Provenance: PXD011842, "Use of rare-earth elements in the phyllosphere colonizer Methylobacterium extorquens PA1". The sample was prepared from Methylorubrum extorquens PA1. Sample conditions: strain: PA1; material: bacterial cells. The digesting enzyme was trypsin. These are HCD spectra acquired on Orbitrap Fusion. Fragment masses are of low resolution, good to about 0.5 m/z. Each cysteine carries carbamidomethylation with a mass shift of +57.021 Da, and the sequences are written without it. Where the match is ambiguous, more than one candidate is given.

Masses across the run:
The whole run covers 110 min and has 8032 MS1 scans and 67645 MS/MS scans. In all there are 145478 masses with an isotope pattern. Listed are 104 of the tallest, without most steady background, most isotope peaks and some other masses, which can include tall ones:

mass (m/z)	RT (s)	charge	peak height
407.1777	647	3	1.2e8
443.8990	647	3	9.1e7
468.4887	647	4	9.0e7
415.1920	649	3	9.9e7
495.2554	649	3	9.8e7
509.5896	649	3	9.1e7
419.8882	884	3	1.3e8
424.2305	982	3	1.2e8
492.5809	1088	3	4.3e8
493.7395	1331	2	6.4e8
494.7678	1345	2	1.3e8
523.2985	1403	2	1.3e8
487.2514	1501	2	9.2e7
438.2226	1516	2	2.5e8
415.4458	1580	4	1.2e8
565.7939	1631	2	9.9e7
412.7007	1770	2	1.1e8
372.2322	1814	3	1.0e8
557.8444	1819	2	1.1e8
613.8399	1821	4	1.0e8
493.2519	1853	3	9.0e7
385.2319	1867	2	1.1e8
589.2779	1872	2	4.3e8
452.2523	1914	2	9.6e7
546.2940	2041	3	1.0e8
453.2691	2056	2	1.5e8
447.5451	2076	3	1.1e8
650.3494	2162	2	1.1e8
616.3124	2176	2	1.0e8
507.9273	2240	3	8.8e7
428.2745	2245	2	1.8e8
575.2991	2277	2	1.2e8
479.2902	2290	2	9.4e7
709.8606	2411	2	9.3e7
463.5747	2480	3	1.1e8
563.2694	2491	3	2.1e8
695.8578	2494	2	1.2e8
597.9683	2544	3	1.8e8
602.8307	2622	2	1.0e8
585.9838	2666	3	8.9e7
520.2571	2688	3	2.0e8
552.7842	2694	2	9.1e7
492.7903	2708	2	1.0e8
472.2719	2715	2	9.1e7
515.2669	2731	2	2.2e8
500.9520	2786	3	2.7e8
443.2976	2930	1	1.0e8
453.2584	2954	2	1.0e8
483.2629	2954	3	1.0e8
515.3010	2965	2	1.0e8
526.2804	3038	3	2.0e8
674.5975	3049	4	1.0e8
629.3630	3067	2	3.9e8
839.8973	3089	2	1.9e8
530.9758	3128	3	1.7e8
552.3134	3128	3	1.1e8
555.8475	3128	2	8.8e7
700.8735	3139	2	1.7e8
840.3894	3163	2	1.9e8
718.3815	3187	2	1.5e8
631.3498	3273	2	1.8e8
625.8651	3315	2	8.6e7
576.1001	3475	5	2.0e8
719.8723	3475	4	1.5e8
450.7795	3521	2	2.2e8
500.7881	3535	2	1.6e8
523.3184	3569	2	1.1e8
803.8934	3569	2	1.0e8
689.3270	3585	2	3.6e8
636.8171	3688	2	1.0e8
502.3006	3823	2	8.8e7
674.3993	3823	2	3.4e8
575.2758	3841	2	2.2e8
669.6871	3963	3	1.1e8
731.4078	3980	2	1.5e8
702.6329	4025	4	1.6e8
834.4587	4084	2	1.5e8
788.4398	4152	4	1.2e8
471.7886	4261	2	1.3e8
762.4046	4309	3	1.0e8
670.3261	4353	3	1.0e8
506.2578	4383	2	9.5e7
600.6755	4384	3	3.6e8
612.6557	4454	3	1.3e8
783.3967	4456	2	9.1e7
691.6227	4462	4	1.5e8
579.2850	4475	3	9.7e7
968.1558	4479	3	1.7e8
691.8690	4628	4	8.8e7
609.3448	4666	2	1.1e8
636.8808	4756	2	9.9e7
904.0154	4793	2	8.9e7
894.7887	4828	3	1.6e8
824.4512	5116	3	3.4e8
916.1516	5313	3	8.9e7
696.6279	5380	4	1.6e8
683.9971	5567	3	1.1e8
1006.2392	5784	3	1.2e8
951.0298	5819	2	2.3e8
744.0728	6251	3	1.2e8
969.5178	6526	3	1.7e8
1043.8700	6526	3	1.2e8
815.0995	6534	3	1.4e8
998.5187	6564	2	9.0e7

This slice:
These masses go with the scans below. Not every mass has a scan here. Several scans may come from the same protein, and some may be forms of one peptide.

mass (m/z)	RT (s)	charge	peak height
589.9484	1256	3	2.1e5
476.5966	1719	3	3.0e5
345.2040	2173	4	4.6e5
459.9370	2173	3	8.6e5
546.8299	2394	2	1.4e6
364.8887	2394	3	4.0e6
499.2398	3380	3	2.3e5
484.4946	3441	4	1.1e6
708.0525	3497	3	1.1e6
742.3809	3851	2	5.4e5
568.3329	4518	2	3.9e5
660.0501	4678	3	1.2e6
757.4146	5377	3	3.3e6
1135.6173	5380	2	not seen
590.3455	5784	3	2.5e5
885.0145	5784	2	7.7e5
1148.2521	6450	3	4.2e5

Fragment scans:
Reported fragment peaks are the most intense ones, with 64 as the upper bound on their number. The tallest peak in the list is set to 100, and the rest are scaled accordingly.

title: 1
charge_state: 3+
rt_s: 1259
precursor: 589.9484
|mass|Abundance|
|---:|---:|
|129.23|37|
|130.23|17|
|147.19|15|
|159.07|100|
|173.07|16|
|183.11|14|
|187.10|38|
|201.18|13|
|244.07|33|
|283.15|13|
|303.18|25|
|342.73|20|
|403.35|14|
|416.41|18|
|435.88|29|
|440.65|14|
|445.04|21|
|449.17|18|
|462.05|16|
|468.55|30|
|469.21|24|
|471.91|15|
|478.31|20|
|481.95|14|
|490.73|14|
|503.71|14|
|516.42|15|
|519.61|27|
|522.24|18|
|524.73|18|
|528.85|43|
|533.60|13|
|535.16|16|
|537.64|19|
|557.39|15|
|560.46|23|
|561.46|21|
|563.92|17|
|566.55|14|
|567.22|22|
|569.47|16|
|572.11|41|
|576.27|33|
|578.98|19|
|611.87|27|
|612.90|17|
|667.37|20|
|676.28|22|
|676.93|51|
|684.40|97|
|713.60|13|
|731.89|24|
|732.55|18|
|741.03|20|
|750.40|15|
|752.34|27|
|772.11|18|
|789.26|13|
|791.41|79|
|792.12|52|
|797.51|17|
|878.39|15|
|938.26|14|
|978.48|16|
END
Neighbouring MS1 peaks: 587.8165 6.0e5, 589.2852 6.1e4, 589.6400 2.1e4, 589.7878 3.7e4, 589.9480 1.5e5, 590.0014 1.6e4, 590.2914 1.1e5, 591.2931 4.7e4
Fragment matches: [(147.19, "y1 +K"), (244.07, "y2 +P"), (684.40, "y6"), (435.88, "y7++ +W"), (611.87, "y10++ +THN"), (676.28, "y11++ +E"), (741.03, "y12++ +E"), (791.41, "y13++ +T"), (187.10, "b2 +DA"), (129.23, "y1-H2O"), (667.37, "y6-NH3 or y11-H2O++"), (159.07, "W immonium")]
Matches:
- DATEETHNWPTNKPK	99%

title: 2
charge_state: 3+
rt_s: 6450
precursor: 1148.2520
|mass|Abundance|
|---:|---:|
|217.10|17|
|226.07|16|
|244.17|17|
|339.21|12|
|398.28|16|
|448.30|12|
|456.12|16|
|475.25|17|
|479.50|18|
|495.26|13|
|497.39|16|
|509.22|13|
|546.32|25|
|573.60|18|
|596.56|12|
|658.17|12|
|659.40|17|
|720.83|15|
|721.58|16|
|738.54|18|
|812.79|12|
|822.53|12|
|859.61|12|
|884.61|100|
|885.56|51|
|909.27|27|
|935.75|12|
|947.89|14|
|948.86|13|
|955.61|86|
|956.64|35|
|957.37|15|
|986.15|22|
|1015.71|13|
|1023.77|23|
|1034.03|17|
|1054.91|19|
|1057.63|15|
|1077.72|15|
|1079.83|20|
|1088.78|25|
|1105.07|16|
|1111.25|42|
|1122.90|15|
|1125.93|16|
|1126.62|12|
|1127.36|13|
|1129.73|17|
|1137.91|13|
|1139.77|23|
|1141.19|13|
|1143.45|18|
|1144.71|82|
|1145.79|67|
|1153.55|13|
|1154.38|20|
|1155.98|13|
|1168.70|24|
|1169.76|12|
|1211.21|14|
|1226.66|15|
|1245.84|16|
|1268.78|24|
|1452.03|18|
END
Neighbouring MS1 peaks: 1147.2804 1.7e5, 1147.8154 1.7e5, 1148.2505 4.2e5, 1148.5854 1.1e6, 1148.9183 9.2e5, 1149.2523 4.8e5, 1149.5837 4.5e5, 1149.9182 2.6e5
Fragment matches: [(475.25, "y5"), (546.32, "y6 +A"), (659.40, "y7 +I"), (884.61, "y9 +PQ"), (955.61, "y10 +A"), (1168.70, "y12 +NV"), (497.39, "b6"), (1226.66, "b13"), (1088.78, "b21++"), (885.56, "y9 isotope"), (956.64, "y10 isotope"), (1169.76, "y12 isotope")]
Matches:
- GTGPALNDLMAGQVDFMTDQIVNVAPQIAGGTIK	90%

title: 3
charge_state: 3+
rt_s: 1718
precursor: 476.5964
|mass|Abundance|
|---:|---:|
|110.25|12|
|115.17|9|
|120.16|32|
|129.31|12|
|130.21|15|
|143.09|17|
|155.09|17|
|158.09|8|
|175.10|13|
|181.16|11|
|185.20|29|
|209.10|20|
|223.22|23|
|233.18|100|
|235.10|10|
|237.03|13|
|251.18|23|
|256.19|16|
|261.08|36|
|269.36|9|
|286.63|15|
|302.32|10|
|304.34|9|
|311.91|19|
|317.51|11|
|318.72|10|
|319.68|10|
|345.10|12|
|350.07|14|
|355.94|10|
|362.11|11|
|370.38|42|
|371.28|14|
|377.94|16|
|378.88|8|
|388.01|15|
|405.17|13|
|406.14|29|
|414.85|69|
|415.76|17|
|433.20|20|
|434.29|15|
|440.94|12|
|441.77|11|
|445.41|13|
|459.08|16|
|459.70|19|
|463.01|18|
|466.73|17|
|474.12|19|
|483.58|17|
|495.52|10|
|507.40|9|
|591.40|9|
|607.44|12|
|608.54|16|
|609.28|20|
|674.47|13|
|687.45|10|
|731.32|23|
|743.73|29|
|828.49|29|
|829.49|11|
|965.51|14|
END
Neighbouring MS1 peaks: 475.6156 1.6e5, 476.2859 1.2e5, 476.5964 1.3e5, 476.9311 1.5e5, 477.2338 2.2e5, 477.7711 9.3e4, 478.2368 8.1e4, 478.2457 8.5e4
Fragment matches: [(175.10, "y1 +R"), (345.10, "y3 +LG"), (474.12, "y4 +E"), (302.32, "y5++ +E"), (731.32, "y7 +GA"), (828.49, "y8 +P"), (414.85, "y8++"), (965.51, "y9 +H"), (608.54, "y11++ +HI"), (350.07, "b3 +LVH"), (233.18, "b6+++ +IHP"), (377.94, "b7++ +G"), (829.49, "y8 isotope")]
Matches:
- LVHIHPGAEELGR	99%

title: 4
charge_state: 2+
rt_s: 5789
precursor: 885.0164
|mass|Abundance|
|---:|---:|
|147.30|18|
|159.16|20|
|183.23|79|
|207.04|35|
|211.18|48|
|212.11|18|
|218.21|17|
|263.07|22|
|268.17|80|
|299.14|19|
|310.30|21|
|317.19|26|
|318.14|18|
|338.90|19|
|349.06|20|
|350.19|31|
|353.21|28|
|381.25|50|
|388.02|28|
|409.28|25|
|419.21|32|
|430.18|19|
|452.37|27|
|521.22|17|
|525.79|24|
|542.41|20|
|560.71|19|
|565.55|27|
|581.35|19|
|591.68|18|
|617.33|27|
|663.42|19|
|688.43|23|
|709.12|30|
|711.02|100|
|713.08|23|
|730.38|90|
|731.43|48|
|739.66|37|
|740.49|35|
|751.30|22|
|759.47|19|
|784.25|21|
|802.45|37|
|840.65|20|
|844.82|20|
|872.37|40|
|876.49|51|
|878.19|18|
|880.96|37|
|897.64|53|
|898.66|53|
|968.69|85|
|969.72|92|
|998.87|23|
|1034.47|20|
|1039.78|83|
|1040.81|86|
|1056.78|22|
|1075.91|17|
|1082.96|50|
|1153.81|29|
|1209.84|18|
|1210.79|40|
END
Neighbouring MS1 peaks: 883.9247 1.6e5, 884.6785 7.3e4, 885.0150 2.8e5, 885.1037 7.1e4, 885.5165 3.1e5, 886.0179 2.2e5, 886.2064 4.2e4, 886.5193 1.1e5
Fragment matches: [(147.30, "y1 +K"), (218.21, "y2 +A"), (317.19, "y3 +V"), (430.18, "y4 +I"), (739.66, "y7 +PIV"), (840.65, "y8 +T"), (897.64, "y9 +G"), (968.69, "y10 +A"), (1039.78, "y11 +A"), (1209.84, "y13 +GL"), (350.19, "b3 +SFD"), (617.33, "b6 +PIG"), (730.38, "b7 +L"), (872.37, "b9 +AA"), (299.14, "y3-H2O"), (542.41, "b5-H2O"), (207.04, "a2"), (876.49, "precursor-H2O++"), (731.43, "b7 isotope")]
Matches:
- SFDPIGLAAGTPIVIVAK	99%

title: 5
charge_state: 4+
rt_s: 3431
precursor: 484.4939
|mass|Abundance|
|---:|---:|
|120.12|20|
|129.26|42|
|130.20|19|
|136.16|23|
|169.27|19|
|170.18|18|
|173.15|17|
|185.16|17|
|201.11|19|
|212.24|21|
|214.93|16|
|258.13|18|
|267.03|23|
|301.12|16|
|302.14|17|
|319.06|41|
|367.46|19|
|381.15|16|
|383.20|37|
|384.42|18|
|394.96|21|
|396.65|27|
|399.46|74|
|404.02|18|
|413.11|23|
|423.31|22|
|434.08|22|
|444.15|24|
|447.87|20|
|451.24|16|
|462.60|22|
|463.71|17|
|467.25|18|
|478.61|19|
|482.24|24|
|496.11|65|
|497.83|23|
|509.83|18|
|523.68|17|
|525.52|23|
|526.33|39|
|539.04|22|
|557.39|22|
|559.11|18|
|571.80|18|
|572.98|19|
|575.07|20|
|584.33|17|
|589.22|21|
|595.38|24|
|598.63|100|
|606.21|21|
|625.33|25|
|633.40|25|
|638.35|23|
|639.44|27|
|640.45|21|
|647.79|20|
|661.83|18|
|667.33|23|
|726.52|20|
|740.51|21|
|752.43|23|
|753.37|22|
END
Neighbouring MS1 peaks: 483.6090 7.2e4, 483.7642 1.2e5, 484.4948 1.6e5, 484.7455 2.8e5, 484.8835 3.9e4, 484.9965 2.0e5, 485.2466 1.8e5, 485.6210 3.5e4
Fragment matches: -
Matches: no confident match

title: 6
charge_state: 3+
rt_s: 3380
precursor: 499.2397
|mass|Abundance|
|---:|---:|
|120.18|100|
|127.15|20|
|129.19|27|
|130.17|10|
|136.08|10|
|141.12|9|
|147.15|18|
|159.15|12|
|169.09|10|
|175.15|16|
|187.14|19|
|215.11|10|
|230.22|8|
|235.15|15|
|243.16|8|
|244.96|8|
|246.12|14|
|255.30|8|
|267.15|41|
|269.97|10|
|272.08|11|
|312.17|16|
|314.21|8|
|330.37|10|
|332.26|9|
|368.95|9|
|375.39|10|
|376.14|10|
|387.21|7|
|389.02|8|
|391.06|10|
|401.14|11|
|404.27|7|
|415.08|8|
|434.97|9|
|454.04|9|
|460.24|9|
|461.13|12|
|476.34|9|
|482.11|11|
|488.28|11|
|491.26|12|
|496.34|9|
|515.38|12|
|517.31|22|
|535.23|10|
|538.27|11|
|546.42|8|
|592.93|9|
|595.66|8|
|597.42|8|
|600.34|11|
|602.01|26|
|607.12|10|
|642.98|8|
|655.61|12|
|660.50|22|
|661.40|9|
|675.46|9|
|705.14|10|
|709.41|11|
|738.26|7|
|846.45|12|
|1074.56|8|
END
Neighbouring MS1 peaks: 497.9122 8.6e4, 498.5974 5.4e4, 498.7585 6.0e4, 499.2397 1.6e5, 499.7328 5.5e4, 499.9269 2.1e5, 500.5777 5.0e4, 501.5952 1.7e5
Fragment matches: [(175.15, "y1 +R"), (488.28, "y4 +QGQ"), (244.96, "y4++"), (705.14, "y12++"), (235.15, "b2 +SF"), (660.50, "b6"), (461.13, "b8++ +NF"), (597.42, "b11++ +SQG"), (120.18, "F immonium")]
Matches:
- SFDPGRNFSQGQR	80%

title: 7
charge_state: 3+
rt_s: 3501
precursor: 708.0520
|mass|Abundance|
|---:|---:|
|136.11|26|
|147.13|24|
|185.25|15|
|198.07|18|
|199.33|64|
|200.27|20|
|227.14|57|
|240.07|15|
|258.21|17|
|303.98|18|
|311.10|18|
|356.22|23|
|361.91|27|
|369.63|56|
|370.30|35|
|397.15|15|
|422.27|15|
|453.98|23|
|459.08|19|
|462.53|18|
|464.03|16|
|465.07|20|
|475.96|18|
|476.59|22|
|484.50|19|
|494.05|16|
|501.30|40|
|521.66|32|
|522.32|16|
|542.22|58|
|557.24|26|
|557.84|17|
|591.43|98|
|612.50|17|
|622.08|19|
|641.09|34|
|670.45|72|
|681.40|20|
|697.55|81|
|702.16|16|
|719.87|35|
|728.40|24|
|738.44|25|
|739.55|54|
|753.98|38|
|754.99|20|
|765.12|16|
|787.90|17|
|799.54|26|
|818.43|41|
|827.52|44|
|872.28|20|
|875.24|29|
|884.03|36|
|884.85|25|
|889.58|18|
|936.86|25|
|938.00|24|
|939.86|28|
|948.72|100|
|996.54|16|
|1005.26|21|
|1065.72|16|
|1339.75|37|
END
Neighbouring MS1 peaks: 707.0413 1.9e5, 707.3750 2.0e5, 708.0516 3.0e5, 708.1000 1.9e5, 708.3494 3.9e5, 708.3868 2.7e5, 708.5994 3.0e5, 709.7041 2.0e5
Fragment matches: [(147.13, "y1 +K"), (728.40, "y7"), (799.54, "y8 +A"), (465.07, "y9++ +E"), (557.84, "y11++ +DA"), (622.08, "y12++ +K"), (1339.75, "y13 +P"), (670.45, "y13++"), (719.87, "y14++ +V"), (827.52, "y17++ +GGT"), (884.03, "y18++ +L"), (948.72, "y19++ +E"), (1005.26, "y20++ +L"), (227.14, "b2 +IL"), (356.22, "b3 +E"), (258.21, "y2-NH3"), (370.30, "y3-H2O"), (875.24, "y18-H2O++"), (199.33, "a2"), (702.16, "precursor-H2O+++")]
Matches:
- ILELGGTVPKDAEAGPDALQK	99%

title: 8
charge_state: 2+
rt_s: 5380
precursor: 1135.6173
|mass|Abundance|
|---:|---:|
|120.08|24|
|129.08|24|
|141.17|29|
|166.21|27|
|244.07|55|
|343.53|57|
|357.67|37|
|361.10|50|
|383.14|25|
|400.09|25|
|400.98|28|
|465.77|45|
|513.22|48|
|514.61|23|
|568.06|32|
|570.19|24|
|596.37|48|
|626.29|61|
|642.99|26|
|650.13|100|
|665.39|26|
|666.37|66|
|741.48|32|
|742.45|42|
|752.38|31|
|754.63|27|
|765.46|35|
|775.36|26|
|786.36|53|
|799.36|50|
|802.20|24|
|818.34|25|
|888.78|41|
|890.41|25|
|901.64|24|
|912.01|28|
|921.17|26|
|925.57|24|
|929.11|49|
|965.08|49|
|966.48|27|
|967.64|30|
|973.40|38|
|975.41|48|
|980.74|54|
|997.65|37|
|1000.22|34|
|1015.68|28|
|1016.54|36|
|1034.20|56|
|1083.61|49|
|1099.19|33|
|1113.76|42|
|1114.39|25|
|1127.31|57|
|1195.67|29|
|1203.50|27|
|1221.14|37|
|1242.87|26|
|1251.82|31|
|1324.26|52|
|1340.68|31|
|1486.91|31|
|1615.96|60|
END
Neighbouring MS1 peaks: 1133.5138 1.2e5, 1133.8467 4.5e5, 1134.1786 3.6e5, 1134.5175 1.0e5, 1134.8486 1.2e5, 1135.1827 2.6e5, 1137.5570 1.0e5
Fragment matches: [(966.48, "y9"), (1113.76, "y10 +F"), (1242.87, "y11 +E"), (921.17, "y17++"), (1615.96, "b16"), (129.08, "y1-H2O"), (513.22, "b6-H2O"), (626.29, "b7-H2O"), (244.07, "b3 or y2"), (120.08, "F immonium")]
Matches:
- GEGVSTLGVDIEFPVDAVIKPK	90%

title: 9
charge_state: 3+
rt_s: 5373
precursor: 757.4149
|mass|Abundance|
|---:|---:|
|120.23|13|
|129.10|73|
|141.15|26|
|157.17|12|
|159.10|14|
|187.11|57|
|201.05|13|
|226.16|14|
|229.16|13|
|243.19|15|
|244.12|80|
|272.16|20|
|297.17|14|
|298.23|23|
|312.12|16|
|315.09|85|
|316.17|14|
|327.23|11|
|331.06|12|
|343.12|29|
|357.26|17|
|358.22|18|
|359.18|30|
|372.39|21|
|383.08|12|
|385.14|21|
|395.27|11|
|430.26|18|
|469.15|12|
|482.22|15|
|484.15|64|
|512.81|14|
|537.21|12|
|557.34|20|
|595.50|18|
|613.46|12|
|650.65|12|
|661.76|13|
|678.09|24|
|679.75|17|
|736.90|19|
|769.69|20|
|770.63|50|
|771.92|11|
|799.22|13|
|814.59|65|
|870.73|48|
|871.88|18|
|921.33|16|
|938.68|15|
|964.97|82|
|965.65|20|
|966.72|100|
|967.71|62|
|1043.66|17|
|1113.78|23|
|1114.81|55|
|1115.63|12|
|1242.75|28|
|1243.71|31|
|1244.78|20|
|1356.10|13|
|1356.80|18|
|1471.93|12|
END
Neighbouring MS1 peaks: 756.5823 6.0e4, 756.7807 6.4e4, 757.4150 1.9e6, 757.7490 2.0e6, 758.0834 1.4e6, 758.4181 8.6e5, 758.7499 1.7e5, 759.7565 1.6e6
The same neutral mass as scan 8, in a different charge state and at about the same time. Shared peaks include that scan's y9, y10, y11 and y17++.
Fragment matches: [(372.39, "y3 +KPK"), (243.19, "y4++ +I"), (770.63, "y7 +DAV"), (966.72, "y9 +PV"), (484.15, "y9++"), (1113.78, "y10 +F"), (557.34, "y10++"), (1242.75, "y11 +E"), (870.73, "y16++"), (921.33, "y17++ +T"), (964.97, "y18++ +S"), (187.11, "b2 +GE"), (343.12, "b4 +GV"), (430.26, "b5 +S"), (129.10, "y1-H2O"), (159.10, "a2"), (226.16, "b3-H2O or y2-H2O"), (244.12, "y2 or b3"), (120.23, "F immonium"), (967.71, "y9 isotope")]
Matches:
- GEGVSTLGVDIEFPVDAVIKPK	99%

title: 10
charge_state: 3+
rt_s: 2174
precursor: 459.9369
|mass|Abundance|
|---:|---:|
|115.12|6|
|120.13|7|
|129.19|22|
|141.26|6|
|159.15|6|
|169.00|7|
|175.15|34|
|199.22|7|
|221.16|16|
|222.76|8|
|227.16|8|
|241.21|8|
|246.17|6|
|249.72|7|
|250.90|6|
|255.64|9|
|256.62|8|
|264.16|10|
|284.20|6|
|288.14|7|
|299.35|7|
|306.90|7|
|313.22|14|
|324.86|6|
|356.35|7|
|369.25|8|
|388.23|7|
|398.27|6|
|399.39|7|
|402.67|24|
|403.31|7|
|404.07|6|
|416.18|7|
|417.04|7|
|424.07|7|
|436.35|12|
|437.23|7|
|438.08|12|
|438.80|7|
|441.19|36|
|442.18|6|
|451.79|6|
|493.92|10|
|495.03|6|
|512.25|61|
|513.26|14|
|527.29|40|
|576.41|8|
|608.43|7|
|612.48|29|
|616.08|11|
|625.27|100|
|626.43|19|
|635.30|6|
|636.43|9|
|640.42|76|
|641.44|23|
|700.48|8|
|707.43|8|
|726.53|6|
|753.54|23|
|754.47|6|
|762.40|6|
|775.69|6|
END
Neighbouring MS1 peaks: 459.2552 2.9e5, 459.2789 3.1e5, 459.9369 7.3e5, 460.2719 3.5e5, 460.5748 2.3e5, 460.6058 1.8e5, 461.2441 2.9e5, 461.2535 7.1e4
Fragment matches: [(175.15, "y1 +R"), (441.19, "y3 +HE"), (221.16, "y3++"), (512.25, "y4 +A"), (313.22, "y5++ +L"), (527.29, "b4"), (264.16, "b4++"), (640.42, "b5 +L"), (753.54, "b6 +I"), (616.08, "y10-H2O++"), (625.27, "y5 or y10++"), (442.18, "y3 isotope"), (513.26, "y4 isotope"), (641.44, "b5 isotope"), (754.47, "b6 isotope")]
Matches:
- ERLQLILAHER	99%

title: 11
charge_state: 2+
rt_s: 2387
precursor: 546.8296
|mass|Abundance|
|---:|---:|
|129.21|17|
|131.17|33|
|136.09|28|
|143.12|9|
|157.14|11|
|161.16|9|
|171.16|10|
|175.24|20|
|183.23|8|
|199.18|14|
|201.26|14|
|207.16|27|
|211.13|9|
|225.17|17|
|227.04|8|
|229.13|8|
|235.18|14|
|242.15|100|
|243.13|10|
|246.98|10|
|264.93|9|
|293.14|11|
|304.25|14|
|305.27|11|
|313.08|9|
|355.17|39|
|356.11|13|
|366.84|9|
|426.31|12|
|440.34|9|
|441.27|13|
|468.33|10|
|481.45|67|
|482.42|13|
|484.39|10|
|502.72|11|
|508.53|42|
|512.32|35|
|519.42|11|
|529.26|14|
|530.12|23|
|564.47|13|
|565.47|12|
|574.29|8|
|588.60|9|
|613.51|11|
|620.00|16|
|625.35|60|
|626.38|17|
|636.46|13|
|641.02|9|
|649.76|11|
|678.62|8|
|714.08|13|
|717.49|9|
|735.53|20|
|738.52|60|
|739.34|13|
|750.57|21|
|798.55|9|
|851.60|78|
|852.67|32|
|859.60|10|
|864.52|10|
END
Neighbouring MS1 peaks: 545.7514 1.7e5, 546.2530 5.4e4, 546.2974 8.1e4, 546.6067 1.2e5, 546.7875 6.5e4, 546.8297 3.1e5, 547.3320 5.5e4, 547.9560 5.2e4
Compared with scan 10, this peptide measures about 285.14 Da lighter. The peaks in common include that scan's y1, y3 and y4. Moved by the same mass: scan 10's b4 to 242.15 (b2 here), b5 to 355.17 (b3 here), b6 to 468.33 (b4 here).
Fragment matches: [(175.24, "y1 +R"), (304.25, "y2 +E"), (441.27, "y3 +H"), (512.32, "y4 +A"), (625.35, "y5 +L"), (738.52, "y6 +I"), (851.60, "y7 +L"), (426.31, "y7++"), (242.15, "b2 +LQ"), (355.17, "b3 +L"), (468.33, "b4 +I"), (157.14, "y1-H2O"), (225.17, "b2-NH3"), (564.47, "b5-NH3"), (356.11, "b3 isotope"), (626.38, "y5 isotope"), (739.34, "y6 isotope"), (852.67, "y7 isotope")]
Matches:
- LQLILAHER	99%

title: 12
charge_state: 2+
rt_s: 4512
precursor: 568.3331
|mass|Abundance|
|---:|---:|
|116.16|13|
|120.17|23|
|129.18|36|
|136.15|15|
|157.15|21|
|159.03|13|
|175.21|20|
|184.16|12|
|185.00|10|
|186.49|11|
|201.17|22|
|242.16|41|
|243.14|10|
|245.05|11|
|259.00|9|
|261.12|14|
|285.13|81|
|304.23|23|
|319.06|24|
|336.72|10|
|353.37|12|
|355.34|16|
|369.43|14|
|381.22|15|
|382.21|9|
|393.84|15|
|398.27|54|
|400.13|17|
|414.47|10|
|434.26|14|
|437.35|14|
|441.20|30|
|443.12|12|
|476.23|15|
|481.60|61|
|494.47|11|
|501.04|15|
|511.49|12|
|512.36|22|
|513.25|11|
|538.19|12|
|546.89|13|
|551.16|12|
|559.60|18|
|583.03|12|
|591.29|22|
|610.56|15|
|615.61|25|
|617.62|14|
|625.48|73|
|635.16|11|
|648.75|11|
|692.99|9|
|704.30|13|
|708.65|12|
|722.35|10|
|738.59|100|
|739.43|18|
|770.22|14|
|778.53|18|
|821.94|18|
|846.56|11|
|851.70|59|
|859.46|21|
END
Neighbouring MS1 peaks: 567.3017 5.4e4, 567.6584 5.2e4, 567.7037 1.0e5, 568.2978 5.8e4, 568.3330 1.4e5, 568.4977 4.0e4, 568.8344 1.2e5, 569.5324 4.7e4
Relative to scan 11, the neutral mass is about 43.01 Da heavier. Shared peaks include scan 11's y1, y2, y3, y4, y5, y6 and y7. Shifted by that mass: scan 11's b2 to 285.13, b3 to 398.27, b4 to 511.49.
Fragment matches: [(175.21, "y1 +R"), (304.23, "y2 +E"), (441.20, "y3 +H"), (512.36, "y4 +A"), (625.48, "y5 +L"), (738.59, "y6 +I"), (851.70, "y7 +L"), (157.15, "b1 +[Carbamyl]-L"), (285.13, "b2 +Q"), (398.27, "b3 +L"), (511.49, "b4 +I"), (381.22, "b3-NH3"), (129.18, "a1"), (481.60, "b8++ or y8-H2O++"), (559.60, "precursor-H2O++"), (739.43, "y6 isotope")]
Matches:
- [Carbamyl]-LQLILAHER	85%

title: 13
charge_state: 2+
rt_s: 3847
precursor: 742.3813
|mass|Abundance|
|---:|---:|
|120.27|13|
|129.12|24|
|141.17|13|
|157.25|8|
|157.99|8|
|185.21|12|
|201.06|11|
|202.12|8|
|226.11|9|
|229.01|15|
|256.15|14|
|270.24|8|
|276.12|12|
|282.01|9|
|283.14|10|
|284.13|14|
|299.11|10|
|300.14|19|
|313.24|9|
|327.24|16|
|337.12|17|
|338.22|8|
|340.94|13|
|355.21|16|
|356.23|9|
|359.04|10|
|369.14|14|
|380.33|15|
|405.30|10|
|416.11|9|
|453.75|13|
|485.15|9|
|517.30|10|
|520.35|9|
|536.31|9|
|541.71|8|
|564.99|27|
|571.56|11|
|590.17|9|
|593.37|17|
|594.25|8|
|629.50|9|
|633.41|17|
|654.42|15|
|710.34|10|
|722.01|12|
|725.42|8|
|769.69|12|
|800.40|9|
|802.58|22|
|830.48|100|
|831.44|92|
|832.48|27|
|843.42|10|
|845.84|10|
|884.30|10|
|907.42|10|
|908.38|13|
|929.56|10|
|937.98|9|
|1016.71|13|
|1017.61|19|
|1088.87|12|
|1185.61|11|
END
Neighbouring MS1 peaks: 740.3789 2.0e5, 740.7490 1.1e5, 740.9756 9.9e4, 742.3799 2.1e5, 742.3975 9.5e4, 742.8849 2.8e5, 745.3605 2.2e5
Fragment matches: [(276.12, "y2 +TR"), (405.30, "y3 +E"), (830.48, "y7"), (929.56, "y8 +V"), (1016.71, "y9 +S"), (229.01, "b2 +LD"), (300.14, "b3 +A"), (654.42, "b7"), (157.25, "y1-H2O"), (157.99, "y1-NH3"), (201.06, "a2")]
Matches:
- LDAPASVPWAAETR	99%

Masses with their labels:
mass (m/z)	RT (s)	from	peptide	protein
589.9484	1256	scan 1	DATEETHNWPTNKPK	Chromate resistance protein (A0AAX3WJI0)
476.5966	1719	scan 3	LVHIHPGAEELGR	Thiamine pyrophosphate-binding protein (A0AAX3WGC1)
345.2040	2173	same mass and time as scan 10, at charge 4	ERLQLILAHER	minE
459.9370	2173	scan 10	ERLQLILAHER	minE
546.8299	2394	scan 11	LQLILAHER	minE
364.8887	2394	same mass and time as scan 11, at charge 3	LQLILAHER	minE
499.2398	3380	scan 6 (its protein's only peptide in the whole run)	SFDPGRNFSQGQR (uncertain)	AAA family ATPase (A0AAX3WNA7), if the peptide is right (rests on one peptide)
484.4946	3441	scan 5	unknown	-
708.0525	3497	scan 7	ILELGGTVPKDAEAGPDALQK	Tripartite tricarboxylate transporter substrate binding protein BugD (A0A1S1P578)
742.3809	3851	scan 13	LDAPASVPWAAETR	Thiamine pyrophosphate-binding protein (A0AAX3WGC1)
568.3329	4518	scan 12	[Carbamyl]-LQLILAHER	minE
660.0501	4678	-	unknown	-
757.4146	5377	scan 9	GEGVSTLGVDIEFPVDAVIKPK	minE
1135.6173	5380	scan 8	GEGVSTLGVDIEFPVDAVIKPK	minE
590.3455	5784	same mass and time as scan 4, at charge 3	SFDPIGLAAGTPIVIVAK	Tripartite tricarboxylate transporter substrate binding protein BugD (A0A1S1P578)
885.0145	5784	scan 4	SFDPIGLAAGTPIVIVAK	Tripartite tricarboxylate transporter substrate binding protein BugD (A0A1S1P578)
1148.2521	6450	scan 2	GTGPALNDLMAGQVDFMTDQIVNVAPQIAGGTIK	Tripartite tricarboxylate transporter substrate binding protein BugD (A0A1S1P578)

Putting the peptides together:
- Scans 2, 4 and 7: 3 peptides of Tripartite tricarboxylate transporter substrate binding protein BugD (BK022_09800, A0A1S1P578, Methylorubrum extorquens). These scans cover residues 114-131, 186-219 and 285-305 of its 326 residues.
- Scans 3 and 13: 2 peptides of Thiamine pyrophosphate-binding protein (KEC54_26360, A0AAX3WGC1, Methylorubrum extorquens). These scans cover residues 308-320 and 342-355 of its 567 residues.
- Scans 8, 9, 10, 11 and 12: 3 peptides of Cell division topological specificity factor (minE, A9W265, Methylorubrum extorquens). These scans cover residues 18-28 and 66-87 of its 95 residues.